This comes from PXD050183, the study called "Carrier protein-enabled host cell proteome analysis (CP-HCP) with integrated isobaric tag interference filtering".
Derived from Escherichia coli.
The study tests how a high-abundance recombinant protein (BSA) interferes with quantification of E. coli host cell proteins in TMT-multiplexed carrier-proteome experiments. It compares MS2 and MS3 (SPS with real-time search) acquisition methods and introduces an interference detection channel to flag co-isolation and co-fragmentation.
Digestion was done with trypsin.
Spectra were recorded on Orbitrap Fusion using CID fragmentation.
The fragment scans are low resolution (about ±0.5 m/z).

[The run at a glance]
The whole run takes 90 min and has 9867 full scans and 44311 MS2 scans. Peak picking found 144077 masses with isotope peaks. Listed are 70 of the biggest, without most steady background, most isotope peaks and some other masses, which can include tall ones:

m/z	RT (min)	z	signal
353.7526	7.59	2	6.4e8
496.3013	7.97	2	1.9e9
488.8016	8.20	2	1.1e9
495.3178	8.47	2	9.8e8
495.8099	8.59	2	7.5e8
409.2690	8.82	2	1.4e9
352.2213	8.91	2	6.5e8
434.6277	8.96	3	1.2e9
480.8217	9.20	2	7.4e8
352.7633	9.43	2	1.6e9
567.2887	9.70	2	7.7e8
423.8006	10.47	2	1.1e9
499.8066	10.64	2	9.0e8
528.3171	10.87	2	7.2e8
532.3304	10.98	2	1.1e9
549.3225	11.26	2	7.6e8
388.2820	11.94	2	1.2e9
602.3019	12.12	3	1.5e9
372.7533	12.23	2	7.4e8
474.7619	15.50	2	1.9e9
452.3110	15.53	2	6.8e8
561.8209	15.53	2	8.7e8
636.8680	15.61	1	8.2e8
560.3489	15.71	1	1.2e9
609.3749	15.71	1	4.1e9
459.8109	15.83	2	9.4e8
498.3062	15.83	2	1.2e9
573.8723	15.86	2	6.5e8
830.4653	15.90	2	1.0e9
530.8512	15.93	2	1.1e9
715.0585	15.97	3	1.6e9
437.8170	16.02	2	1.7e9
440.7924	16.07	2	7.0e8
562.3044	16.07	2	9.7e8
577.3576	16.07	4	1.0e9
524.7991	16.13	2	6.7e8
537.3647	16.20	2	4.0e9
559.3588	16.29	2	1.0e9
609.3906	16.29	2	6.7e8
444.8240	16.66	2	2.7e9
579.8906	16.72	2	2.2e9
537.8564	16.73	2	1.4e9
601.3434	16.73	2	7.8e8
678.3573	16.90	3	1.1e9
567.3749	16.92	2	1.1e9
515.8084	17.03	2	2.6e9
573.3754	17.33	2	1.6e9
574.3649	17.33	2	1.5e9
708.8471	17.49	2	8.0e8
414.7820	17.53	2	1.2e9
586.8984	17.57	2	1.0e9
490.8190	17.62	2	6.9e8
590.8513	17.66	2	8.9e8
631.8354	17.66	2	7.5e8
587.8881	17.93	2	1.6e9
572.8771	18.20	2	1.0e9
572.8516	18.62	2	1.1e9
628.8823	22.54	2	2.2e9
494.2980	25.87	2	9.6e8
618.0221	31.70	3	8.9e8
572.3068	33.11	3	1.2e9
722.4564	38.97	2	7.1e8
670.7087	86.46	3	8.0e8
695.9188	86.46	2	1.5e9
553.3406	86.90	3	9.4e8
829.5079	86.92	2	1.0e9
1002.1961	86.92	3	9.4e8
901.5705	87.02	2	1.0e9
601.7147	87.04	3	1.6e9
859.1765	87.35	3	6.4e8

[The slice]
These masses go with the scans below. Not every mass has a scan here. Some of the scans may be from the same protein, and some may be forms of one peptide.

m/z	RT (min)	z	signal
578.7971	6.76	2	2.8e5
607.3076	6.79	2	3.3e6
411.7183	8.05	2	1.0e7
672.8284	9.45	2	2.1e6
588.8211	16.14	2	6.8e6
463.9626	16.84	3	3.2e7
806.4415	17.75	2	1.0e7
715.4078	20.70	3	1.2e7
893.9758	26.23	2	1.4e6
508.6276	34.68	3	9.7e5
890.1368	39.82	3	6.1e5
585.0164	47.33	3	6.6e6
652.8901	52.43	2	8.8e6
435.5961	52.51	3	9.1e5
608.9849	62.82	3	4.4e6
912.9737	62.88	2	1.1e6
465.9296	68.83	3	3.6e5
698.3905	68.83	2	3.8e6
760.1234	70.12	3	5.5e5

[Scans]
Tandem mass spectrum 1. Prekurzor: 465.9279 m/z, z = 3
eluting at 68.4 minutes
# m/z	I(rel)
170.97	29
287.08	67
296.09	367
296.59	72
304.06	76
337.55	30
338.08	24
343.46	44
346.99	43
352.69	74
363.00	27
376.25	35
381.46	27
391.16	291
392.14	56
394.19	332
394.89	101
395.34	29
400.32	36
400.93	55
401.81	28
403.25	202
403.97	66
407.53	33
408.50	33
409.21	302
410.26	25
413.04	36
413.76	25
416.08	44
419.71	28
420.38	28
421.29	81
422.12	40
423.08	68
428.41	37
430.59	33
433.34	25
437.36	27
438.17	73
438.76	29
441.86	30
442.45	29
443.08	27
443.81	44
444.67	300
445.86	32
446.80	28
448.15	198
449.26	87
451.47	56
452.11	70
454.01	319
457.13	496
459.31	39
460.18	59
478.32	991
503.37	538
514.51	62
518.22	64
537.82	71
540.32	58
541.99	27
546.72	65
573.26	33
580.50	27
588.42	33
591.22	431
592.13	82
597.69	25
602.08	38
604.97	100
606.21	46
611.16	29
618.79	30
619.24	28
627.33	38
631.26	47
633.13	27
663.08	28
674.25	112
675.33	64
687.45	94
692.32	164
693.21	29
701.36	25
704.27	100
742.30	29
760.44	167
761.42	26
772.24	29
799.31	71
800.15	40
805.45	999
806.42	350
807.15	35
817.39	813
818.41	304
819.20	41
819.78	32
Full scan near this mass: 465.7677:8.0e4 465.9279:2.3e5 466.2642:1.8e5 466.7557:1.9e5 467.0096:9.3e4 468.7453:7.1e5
First choice: (tmt)-IDFSLISSER
Certainty: almost certain, 99%
Runners-up: none
From: Ribonuclease R (rnr, P21499)
Matched peaks:
m/z 805.45: b5
m/z 478.32: y4
m/z 503.37: b7++
m/z 591.22: y5
m/z 296.09: y5++
m/z 806.42: b5 M+1
m/z 394.19: b5-H2O++
m/z 391.16: y3
m/z 403.25: b5++
m/z 692.32: b4
m/z 674.25: b4-H2O
m/z 704.27: y6
m/z 592.13: y5 M+1
m/z 304.06: y2
m/z 675.33: b4-H2O M+1
m/z 392.14: y3 M+1
m/z 693.21: b4 M+1

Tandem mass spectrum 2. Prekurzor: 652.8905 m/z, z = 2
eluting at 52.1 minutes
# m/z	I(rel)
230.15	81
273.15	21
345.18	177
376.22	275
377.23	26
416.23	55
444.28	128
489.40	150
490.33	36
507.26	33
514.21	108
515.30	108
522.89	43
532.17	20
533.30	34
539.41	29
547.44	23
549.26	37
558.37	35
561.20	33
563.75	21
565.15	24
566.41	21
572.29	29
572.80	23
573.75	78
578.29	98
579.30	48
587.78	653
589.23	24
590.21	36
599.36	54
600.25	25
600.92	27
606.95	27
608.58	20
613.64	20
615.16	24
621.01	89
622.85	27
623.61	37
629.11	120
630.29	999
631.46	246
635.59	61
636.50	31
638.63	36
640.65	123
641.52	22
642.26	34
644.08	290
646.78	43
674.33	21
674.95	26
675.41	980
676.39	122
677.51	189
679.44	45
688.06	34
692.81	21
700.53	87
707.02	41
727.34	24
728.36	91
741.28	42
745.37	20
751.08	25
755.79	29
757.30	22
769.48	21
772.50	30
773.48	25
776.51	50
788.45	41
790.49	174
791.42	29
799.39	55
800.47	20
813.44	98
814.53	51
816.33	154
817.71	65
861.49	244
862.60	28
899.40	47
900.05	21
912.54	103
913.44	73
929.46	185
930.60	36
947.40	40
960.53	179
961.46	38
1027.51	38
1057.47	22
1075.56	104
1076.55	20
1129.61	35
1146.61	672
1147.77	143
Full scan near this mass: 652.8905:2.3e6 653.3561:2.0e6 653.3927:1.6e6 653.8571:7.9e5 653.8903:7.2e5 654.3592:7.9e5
First choice: (tmt)-DVADWLK(tmt)
Certainty: almost certain, 99%
Runners-up: none
From: Ribonuclease R (rnr, P21499)
Matched peaks:
m/z 630.29: b4
m/z 675.41: y3
m/z 644.08: parent-H2O++
m/z 376.22: y1
m/z 631.46: b4 M+1
m/z 861.49: y5
m/z 929.46: b6
m/z 960.53: y6
m/z 345.18: b1
m/z 790.49: y4
m/z 816.33: b5
m/z 489.40: y2
m/z 444.28: b2
m/z 676.39: y3 M+1
m/z 515.30: b3
m/z 416.23: a2
m/z 961.46: y6 M+1
m/z 490.33: y2 M+1
m/z 930.60: b6 M+1
m/z 772.50: y4-H2O
m/z 791.42: y4 M+1
m/z 862.60: y5 M+1
m/z 377.23: y1 M+1

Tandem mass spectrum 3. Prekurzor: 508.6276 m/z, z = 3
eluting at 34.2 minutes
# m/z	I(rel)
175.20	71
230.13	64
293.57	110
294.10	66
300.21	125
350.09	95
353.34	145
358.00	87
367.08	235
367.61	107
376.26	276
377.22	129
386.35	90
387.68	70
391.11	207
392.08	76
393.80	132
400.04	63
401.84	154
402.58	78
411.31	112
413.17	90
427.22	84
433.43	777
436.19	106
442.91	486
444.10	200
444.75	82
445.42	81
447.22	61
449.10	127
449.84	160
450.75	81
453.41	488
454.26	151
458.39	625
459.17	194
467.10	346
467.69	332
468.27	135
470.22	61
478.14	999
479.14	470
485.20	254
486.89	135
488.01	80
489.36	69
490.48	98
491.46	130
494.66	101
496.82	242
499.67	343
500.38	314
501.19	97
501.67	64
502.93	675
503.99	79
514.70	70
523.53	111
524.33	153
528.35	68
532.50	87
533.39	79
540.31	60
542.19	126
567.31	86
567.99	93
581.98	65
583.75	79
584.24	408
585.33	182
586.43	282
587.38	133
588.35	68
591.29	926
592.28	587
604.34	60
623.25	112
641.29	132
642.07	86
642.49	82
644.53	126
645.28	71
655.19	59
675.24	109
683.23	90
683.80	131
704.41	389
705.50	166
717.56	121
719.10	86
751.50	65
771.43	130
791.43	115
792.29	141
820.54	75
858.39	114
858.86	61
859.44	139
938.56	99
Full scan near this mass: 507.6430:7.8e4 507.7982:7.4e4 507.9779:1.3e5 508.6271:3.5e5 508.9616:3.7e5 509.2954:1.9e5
Compared with scan 1, the neutral mass is about 128.10 Da heavier. The peaks in common include scan 1's y3, y4, y5 and y6. Shifted by that mass, divided by the ion's charge: scan 1's b4 to 820.54 (b5 here), b5++ to 467.10 (b6++ here), b7++ to 567.31 (b8++ here).
First choice: K(tmt)IDFSLISSER
Certainty: about even, 55%
Runners-up: (tmt)-KIDFSLISSER [less likely, 25%]
Positional isomers that this scan does not fully resolve.
From: Ribonuclease R (rnr, P21499)
Matched peaks (top candidate):
m/z 478.14: y4
m/z 591.29: y5
m/z 502.93: parent-H2O+++
m/z 458.39: b6-H2O++
m/z 453.41: b2-H2O
m/z 584.24: y10++
m/z 704.41: y6
m/z 467.10: b6++
m/z 586.43: b3
m/z 391.11: y3
m/z 705.50: y6 M+1
m/z 454.26: b2-H2O M+1
m/z 587.38: b3 M+1
m/z 791.43: y7
m/z 938.56: y8
m/z 567.31: b8++
m/z 392.08: y3 M+1
m/z 820.54: b5
m/z 175.20: y1

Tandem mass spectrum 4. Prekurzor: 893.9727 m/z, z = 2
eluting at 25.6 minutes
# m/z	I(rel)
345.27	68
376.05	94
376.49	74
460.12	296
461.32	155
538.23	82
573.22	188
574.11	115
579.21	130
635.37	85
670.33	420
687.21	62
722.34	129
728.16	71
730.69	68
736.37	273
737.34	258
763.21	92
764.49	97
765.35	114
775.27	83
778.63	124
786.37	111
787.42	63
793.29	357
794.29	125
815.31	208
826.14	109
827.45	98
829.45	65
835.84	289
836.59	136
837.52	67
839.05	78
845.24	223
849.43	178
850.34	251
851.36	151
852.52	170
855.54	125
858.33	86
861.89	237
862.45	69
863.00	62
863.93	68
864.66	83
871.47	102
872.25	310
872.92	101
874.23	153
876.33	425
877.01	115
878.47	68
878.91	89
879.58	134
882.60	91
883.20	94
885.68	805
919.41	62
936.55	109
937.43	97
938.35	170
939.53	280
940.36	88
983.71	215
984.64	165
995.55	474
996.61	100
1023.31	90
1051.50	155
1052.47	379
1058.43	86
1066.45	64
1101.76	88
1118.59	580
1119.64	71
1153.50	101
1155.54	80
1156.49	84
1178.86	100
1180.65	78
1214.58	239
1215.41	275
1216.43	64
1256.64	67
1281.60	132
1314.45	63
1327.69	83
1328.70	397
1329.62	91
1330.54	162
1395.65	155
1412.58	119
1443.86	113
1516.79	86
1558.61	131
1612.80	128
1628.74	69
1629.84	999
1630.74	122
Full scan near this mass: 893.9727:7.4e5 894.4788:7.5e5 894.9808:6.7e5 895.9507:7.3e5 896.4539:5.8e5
First choice: (tmt)-DDLYLSSEQMK(tmt)
Certainty: almost certain, 99%
Runners-up: none
From: Ribonuclease R (rnr, P21499)
Matched peaks:
m/z 460.12: b2
m/z 736.37: b4
m/z 1214.58: y8
m/z 573.22: b3
m/z 849.43: b5
m/z 938.35: y6
m/z 1051.50: y7
m/z 851.36: y5
m/z 936.55: b6
m/z 764.49: y4
m/z 635.37: y3
m/z 1327.69: y9
m/z 345.27: b1
m/z 919.41: b6-NH3

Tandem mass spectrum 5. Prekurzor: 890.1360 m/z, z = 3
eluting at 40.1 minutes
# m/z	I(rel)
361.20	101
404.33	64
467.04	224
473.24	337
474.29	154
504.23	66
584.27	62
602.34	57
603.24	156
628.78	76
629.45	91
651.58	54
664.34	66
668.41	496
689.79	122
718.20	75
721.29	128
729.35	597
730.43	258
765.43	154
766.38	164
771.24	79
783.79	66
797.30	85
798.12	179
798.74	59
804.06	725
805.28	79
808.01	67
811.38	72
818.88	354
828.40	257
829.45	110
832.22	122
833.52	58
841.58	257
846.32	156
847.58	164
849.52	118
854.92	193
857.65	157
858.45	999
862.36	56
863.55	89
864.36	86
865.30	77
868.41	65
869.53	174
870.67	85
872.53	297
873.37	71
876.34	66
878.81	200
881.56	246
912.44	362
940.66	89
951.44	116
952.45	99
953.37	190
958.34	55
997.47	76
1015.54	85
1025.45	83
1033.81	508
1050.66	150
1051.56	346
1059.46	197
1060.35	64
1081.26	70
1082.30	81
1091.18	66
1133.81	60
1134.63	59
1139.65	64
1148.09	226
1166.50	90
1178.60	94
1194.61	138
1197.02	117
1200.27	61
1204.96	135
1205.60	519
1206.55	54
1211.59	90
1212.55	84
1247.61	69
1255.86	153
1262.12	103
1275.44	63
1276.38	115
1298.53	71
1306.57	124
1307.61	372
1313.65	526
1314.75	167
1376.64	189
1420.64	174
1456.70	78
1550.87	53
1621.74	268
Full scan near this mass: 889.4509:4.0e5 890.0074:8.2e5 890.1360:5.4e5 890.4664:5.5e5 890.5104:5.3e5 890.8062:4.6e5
First choice: no peptide assigned

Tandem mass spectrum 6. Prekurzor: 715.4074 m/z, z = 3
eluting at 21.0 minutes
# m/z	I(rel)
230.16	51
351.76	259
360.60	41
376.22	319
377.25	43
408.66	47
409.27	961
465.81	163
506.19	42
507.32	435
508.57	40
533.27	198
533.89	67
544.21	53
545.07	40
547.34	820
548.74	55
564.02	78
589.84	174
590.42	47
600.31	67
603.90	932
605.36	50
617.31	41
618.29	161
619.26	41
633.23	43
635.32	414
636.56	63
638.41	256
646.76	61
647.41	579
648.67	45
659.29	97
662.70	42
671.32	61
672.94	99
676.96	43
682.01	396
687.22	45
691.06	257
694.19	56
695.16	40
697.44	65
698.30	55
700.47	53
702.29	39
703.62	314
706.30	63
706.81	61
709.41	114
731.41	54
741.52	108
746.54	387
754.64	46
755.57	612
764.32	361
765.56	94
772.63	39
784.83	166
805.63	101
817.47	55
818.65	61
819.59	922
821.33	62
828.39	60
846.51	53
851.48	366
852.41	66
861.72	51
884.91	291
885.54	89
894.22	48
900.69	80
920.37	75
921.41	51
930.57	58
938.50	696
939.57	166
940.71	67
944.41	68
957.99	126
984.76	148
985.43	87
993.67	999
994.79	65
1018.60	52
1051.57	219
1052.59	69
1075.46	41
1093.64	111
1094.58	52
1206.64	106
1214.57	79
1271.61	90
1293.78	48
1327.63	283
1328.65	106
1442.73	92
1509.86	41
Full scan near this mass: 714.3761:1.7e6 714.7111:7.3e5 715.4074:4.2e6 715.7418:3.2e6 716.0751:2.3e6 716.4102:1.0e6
Against scan 4, this peptide measures about 357.27 Da heavier. Shared peaks include scan 4's y3, y4, y5, y6, y7, y8 and y9. Moved by the same mass: that scan's b2 to 817.47 (b3 here), b3 to 930.57 (b4 here), b4 to 1093.64 (b5 here), b5 to 1206.64 (b6 here), b6 to 1293.78 (b7 here).
First choice: (tmt)-K(tmt)DDLYLSSEQMK(tmt)
Certainty: almost certain, 99%
Runners-up: none
From: Ribonuclease R (rnr, P21499)
Matched peaks:
m/z 409.27: b3++
m/z 603.90: b6++
m/z 819.59: b10++
m/z 547.34: b5++
m/z 938.50: y6
m/z 755.57: b9++
m/z 647.41: b7++
m/z 507.32: y2
m/z 635.32: y3
m/z 682.01: b8-H2O++
m/z 746.54: b9-H2O++
m/z 851.48: y5
m/z 764.32: y4
m/z 376.22: y1
m/z 884.91: b11++
m/z 1327.63: y9
m/z 351.76: b2++
m/z 691.06: b8++
m/z 638.41: b7-H2O++
m/z 1051.57: y7
m/z 939.57: y6 M+1
m/z 465.81: b4++
m/z 618.29: y3-NH3
m/z 709.41: parent-H2O+++
m/z 1093.64: b5
m/z 1328.65: y9 M+1
m/z 1206.64: b6
m/z 1442.73: y10
m/z 1214.57: y8
m/z 1052.59: y7 M+1
m/z 852.41: y5 M+1
m/z 930.57: b4
m/z 817.47: b3
m/z 1094.58: b5 M+1
m/z 1293.78: b7
m/z 377.25: y1 M+1
m/z 617.31: y3-H2O
m/z 619.26: y3-NH3 M+1
m/z 1509.86: b9

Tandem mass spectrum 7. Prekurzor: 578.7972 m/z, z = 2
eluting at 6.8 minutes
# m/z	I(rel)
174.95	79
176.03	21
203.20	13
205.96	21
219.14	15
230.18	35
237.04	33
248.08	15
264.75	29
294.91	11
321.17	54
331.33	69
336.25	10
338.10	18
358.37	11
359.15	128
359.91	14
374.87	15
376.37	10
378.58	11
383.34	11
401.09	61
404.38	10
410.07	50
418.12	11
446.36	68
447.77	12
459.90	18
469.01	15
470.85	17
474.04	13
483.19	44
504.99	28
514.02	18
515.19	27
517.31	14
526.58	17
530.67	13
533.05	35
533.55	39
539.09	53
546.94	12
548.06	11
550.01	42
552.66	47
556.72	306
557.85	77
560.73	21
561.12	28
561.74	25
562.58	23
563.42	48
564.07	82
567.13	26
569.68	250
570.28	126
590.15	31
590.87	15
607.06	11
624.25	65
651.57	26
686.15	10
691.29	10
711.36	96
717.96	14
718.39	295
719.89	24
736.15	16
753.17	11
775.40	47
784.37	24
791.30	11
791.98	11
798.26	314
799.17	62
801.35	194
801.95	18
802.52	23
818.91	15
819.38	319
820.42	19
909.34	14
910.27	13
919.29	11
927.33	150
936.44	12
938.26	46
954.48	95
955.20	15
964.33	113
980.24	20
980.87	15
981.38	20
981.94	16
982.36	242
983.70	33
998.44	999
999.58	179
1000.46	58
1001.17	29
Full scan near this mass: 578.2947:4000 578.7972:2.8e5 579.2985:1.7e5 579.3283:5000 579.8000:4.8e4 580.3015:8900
First choice: (tmt)-ESSGQTYR
Certainty: almost certain, 99%
Runners-up: none
From: Ribonuclease R (rnr, P21499)
Matched peaks:
m/z 819.38: b6
m/z 798.26: y7
m/z 718.39: b5
m/z 569.68: parent-H2O++
m/z 982.36: b7
m/z 801.35: b6-H2O
m/z 359.15: b1
m/z 964.33: b7-H2O
m/z 711.36: y6
m/z 954.48: a7
m/z 174.95: y1
m/z 446.36: b2
m/z 624.25: y5
m/z 799.17: y7 M+1
m/z 321.17: y2-NH3
m/z 590.15: b4
m/z 515.19: b3-H2O
m/z 567.13: y4
m/z 820.42: b6 M+1

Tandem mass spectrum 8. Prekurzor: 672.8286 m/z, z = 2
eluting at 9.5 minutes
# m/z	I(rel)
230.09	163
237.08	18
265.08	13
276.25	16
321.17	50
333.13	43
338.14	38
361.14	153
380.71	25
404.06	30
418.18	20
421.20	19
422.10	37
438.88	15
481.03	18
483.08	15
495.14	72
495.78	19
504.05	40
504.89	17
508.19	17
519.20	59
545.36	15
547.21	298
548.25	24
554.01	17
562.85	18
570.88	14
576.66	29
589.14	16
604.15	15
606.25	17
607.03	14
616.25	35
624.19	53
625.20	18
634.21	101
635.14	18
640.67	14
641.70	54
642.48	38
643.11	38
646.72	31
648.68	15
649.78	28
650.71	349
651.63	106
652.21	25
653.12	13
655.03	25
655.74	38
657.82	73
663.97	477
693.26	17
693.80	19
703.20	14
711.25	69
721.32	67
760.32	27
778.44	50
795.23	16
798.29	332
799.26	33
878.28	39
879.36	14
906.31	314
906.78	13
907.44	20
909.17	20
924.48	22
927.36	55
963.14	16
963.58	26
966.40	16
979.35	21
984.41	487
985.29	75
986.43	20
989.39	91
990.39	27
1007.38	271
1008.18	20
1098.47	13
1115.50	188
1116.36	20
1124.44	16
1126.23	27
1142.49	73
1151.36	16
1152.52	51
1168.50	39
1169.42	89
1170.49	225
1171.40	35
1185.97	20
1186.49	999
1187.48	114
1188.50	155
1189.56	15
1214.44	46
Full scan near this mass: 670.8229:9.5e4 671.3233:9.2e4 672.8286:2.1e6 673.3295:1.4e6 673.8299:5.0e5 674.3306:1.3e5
Compared with scan 7, this peptide measures about 188.06 Da heavier. Recurring here: scan 7's y5, y6 and y7. Shifted by that mass: scan 7's b1 to 547.21 (b3 here), b2 to 634.21 (b4 here), b4 to 778.44 (b6 here), b5 to 906.31 (b7 here), b6 to 1007.38 (b8 here).
First choice: (tmt)-MGESSGQTYR
Certainty: almost certain, 99%
Runners-up: none
From: Ribonuclease R (rnr, P21499)
Matched peaks:
m/z 984.41: y9
m/z 663.97: parent-H2O++
m/z 798.29: y7
m/z 906.31: b7
m/z 547.21: b3
m/z 1007.38: b8
m/z 1170.49: b9
m/z 361.14: b1
m/z 634.21: b4
m/z 989.39: b8-H2O
m/z 985.29: y9 M+1
m/z 1142.49: a9
m/z 711.25: y6
m/z 721.32: b5
m/z 519.20: a3
m/z 927.36: y8
m/z 624.19: y5
m/z 1152.52: b9-H2O
m/z 778.44: b6
m/z 321.17: y2-NH3
m/z 333.13: a1
m/z 338.14: y2
m/z 422.10: y3-NH3
m/z 616.25: b4-H2O
m/z 1171.40: b9 M+1
m/z 799.26: y7 M+1
m/z 760.32: b6-H2O
m/z 548.25: b3 M+1
m/z 418.18: b2
m/z 625.20: y5 M+1
m/z 635.14: b4 M+1

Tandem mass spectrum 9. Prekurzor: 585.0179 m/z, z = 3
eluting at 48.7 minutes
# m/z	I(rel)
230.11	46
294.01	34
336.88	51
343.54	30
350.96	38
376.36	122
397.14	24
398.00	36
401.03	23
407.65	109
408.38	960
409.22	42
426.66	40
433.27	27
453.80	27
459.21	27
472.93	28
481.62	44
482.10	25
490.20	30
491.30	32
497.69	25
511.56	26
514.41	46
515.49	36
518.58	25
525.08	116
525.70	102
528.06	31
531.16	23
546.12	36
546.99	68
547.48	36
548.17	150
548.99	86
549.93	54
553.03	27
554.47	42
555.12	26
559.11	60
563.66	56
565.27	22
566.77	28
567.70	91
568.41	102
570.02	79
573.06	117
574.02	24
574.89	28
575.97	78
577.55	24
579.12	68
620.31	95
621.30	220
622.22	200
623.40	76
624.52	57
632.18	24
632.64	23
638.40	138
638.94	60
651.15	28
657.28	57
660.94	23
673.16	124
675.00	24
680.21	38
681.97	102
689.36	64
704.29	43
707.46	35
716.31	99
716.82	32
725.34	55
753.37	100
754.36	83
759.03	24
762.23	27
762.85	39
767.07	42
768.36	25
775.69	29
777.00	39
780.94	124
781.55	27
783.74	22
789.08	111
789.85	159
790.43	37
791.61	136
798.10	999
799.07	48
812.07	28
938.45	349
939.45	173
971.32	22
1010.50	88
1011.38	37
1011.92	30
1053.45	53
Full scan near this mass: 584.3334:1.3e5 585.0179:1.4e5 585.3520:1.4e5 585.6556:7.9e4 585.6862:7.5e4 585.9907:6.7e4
First choice: (tmt)-K(tmt)IDFSLISSER
Certainty: almost certain, 99%
Runners-up: none
From: Ribonuclease R (rnr, P21499)
Matched peaks:
m/z 408.38: b3++
m/z 938.45: y8
m/z 939.45: y8 M+1
m/z 789.85: b10++
m/z 638.40: b7++
m/z 791.61: y7
m/z 780.94: b10-H2O++
m/z 673.16: b8-H2O++
m/z 573.06: b6-H2O++
m/z 525.70: b5++
m/z 681.97: b8++
m/z 1053.45: y9

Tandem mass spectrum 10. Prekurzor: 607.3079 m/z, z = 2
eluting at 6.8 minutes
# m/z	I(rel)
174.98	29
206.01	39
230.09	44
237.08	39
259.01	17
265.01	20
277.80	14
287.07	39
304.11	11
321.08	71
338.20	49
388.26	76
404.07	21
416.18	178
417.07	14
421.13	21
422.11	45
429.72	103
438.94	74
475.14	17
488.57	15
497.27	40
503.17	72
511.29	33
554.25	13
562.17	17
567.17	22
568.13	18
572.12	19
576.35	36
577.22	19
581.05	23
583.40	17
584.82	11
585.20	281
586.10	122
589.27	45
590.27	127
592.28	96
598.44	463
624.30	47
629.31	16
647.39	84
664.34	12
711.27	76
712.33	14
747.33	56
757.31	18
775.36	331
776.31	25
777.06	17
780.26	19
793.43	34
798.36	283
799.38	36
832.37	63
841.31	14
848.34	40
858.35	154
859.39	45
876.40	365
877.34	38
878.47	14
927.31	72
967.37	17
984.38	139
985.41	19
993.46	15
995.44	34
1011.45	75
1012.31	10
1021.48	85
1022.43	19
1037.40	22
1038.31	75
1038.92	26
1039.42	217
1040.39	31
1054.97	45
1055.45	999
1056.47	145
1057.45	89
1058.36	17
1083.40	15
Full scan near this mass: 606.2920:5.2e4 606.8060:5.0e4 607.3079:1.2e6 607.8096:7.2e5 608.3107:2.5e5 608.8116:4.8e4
Relative to scan 7, the neutral mass is about 57.02 Da heavier. The two peak together, so the shorter may have broken off the longer in the ion source. Shared peaks include scan 7's y1, y4, y5, y6 and y7. Shifted by that mass: scan 7's b1 to 416.18 (b2 here), b2 to 503.17 (b3 here), b4 to 647.39 (b5 here), b5 to 775.36 (b6 here), b6 to 876.40 (b7 here).
First choice: (tmt)-GESSGQTYR
Certainty: almost certain, 99%
Runners-up: none
From: Ribonuclease R (rnr, P21499)
Matched peaks:
m/z 598.44: parent-H2O++
m/z 876.40: b7
m/z 775.36: b6
m/z 798.36: y7
m/z 1039.42: b8
m/z 416.18: b2
m/z 858.35: b7-H2O
m/z 590.27: b4
m/z 1021.48: b8-H2O
m/z 647.39: b5
m/z 711.27: y6
m/z 388.26: a2
m/z 1011.45: a8
m/z 503.17: b3
m/z 927.31: y8
m/z 321.08: y2-NH3
m/z 747.33: a6
m/z 338.20: y2
m/z 624.30: y5
m/z 422.11: y3-NH3
m/z 848.34: a7
m/z 287.07: b1
m/z 877.34: b7 M+1
m/z 799.38: y7 M+1
m/z 1040.39: b8 M+1
m/z 174.98: y1
m/z 776.31: b6 M+1
m/z 567.17: y4
m/z 421.13: y3-H2O
m/z 712.33: y6 M+1
m/z 417.07: b2 M+1

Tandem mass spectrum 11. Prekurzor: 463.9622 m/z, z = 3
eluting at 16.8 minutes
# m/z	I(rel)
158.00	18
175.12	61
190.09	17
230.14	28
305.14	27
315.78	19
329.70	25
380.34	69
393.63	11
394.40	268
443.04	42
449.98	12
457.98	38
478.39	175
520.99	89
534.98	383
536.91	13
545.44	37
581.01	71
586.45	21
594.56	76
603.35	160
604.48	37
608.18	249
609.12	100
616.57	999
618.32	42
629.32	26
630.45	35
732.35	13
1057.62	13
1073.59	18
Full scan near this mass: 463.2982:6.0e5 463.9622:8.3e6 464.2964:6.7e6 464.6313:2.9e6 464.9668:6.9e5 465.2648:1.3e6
First choice: (tmt)-AK(tmt)EPALFR
Certainty: almost certain, 99%
Runners-up: none
From: Ribonuclease R (rnr, P21499)
Matched peaks:
m/z 534.98: b6++
m/z 394.40: b3++
m/z 608.18: b7++
m/z 478.39: b5++
m/z 603.35: y5
m/z 175.12: y1
m/z 443.04: b4++
m/z 457.98: parent-H2O+++
m/z 604.48: y5 M+1
m/z 545.44: y7++
m/z 630.45: a2
m/z 305.14: y2-NH3
m/z 329.70: b2++
m/z 586.45: y5-NH3
m/z 732.35: y6

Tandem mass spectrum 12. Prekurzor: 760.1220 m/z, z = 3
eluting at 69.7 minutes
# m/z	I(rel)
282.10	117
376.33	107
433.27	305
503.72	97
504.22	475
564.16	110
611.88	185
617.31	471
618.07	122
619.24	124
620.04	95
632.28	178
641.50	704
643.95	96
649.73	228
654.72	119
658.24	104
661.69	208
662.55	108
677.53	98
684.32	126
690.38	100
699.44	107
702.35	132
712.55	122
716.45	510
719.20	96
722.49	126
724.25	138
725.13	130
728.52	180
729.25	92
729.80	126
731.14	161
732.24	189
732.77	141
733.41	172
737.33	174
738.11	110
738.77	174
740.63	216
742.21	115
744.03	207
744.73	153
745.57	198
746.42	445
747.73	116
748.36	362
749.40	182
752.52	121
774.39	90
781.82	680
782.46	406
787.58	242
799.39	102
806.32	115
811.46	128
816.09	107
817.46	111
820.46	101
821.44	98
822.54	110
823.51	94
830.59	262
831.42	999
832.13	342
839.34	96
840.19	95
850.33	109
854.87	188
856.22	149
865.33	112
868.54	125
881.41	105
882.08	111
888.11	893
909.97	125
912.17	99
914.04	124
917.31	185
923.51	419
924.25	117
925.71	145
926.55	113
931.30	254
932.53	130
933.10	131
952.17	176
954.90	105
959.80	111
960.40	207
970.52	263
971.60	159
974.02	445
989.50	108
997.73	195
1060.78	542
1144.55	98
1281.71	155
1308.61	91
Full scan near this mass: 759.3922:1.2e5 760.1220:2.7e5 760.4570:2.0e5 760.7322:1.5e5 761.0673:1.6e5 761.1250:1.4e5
First choice: unidentified

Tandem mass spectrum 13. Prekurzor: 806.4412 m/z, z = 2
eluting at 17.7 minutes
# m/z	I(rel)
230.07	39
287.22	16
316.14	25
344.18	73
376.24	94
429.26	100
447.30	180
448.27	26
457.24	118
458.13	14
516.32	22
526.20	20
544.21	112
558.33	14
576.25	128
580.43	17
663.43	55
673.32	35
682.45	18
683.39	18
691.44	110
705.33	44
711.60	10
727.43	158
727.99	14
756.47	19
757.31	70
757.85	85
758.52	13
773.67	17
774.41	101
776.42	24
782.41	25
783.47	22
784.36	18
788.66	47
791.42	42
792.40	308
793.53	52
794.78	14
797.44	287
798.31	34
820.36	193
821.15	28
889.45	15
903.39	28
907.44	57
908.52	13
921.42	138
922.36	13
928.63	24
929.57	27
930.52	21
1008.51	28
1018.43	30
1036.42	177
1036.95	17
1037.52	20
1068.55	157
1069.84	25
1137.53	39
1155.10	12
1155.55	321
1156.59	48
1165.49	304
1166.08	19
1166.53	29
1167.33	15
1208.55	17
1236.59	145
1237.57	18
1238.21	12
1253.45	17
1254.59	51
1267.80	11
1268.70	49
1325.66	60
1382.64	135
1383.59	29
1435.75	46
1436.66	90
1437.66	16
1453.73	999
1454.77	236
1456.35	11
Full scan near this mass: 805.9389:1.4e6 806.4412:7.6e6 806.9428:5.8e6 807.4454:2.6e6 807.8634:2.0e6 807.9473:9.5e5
First choice: (tmt)-GGISFESEEAK(tmt)
Certainty: almost certain, 99%
Runners-up: none
From: Ribonuclease R (rnr, P21499)
Matched peaks:
m/z 1155.55: y8
m/z 792.40: y5
m/z 1165.49: b9
m/z 797.44: parent-H2O++
m/z 820.36: b6
m/z 447.30: y2
m/z 1036.42: b8
m/z 1068.55: y7
m/z 1236.59: b10
m/z 921.42: y6
m/z 576.25: y3
m/z 457.24: b3
m/z 544.21: b4
m/z 691.44: b5
m/z 774.41: y5-H2O
m/z 429.26: a3 or y2-H2O
m/z 376.24: y1
m/z 344.18: b2
m/z 1325.66: y10
m/z 907.44: b7
m/z 793.53: y5 M+1
m/z 1268.70: y9
m/z 1156.59: y8 M+1
m/z 705.33: y4
m/z 673.32: b5-H2O
m/z 1018.43: b8-H2O
m/z 1008.51: a8
m/z 903.39: y6-H2O
m/z 448.27: y2 M+1
m/z 316.14: a2
m/z 516.32: a4
m/z 1237.57: b10 M+1
m/z 889.45: b7-H2O
m/z 458.13: b3 M+1
m/z 922.36: y6 M+1
m/z 908.52: b7 M+1

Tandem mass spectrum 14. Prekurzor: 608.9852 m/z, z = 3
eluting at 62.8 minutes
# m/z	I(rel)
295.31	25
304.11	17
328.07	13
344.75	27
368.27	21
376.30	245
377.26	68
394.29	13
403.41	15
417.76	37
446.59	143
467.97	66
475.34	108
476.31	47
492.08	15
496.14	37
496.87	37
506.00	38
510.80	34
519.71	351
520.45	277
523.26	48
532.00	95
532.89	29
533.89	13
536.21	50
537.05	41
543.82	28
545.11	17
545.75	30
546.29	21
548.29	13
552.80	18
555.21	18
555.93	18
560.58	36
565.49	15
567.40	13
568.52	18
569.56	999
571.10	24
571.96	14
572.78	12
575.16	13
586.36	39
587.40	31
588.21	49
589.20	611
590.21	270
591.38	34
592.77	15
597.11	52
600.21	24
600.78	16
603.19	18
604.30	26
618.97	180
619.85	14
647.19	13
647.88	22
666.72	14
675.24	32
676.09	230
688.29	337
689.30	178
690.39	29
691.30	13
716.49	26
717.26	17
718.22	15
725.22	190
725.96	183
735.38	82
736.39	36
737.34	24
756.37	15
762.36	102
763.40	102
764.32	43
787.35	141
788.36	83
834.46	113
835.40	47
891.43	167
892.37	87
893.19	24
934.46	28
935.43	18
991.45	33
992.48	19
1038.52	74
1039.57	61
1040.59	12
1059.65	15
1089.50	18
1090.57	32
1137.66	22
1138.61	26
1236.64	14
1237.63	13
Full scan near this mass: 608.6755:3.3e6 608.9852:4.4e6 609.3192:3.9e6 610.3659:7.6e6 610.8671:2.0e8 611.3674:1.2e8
First choice: (tmt)-FTEAGVGFVVPDDSR
Certainty: almost certain, 99%
Runners-up: none
From: Ribonuclease R (rnr, P21499)
Matched peaks:
m/z 569.56: b9++
m/z 589.20: y5
m/z 519.71: b8++
m/z 688.29: y6
m/z 590.21: y5 M+1
m/z 725.22: y14++ or b12++
m/z 618.97: b10++
m/z 689.30: y6 M+1
m/z 891.43: b7
m/z 446.59: b7++
m/z 787.35: y7
m/z 834.46: b6
m/z 892.37: b7 M+1
m/z 788.36: y7 M+1
m/z 735.38: b5
m/z 1038.52: b8
m/z 1039.57: b8 M+1
m/z 835.40: b6 M+1
m/z 496.14: y9++
m/z 736.39: b5 M+1
m/z 991.45: y9
m/z 1090.57: y10
m/z 545.75: y10++
m/z 934.46: y8
m/z 344.75: y6++
m/z 1137.66: b9
m/z 992.48: y9 M+1
m/z 935.43: y8 M+1

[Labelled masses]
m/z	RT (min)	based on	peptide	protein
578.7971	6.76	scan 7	(tmt)-ESSGQTYR	rnr
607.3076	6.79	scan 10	(tmt)-GESSGQTYR	rnr
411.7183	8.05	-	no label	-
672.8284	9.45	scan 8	(tmt)-MGESSGQTYR	rnr
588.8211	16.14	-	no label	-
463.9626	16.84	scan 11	(tmt)-AK(tmt)EPALFR	rnr
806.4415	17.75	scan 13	(tmt)-GGISFESEEAK(tmt)	rnr
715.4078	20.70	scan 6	(tmt)-K(tmt)DDLYLSSEQMK(tmt)	rnr
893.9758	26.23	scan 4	(tmt)-DDLYLSSEQMK(tmt)	rnr
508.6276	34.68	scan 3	K(tmt)IDFSLISSER (site uncertain)	rnr
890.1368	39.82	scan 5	no label	-
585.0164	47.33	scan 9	(tmt)-K(tmt)IDFSLISSER	rnr
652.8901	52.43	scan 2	(tmt)-DVADWLK(tmt)	rnr
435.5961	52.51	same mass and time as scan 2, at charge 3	(tmt)-DVADWLK(tmt)	rnr
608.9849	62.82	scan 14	(tmt)-FTEAGVGFVVPDDSR	rnr
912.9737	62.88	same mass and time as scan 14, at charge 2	(tmt)-FTEAGVGFVVPDDSR	rnr
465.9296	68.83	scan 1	(tmt)-IDFSLISSER	rnr
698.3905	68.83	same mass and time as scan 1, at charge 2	(tmt)-IDFSLISSER	rnr
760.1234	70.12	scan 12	no label	-

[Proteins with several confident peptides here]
- Scans 1, 2, 3, 4, 6, 7, 8, 9, 10, 11, 13 and 14: 11 peptides of Ribonuclease R (rnr, P21499). These scans cover residues 105-116, 157-171, 425-435, 477-484, 629-635, 692-701 and 719-729 of its 813 residues.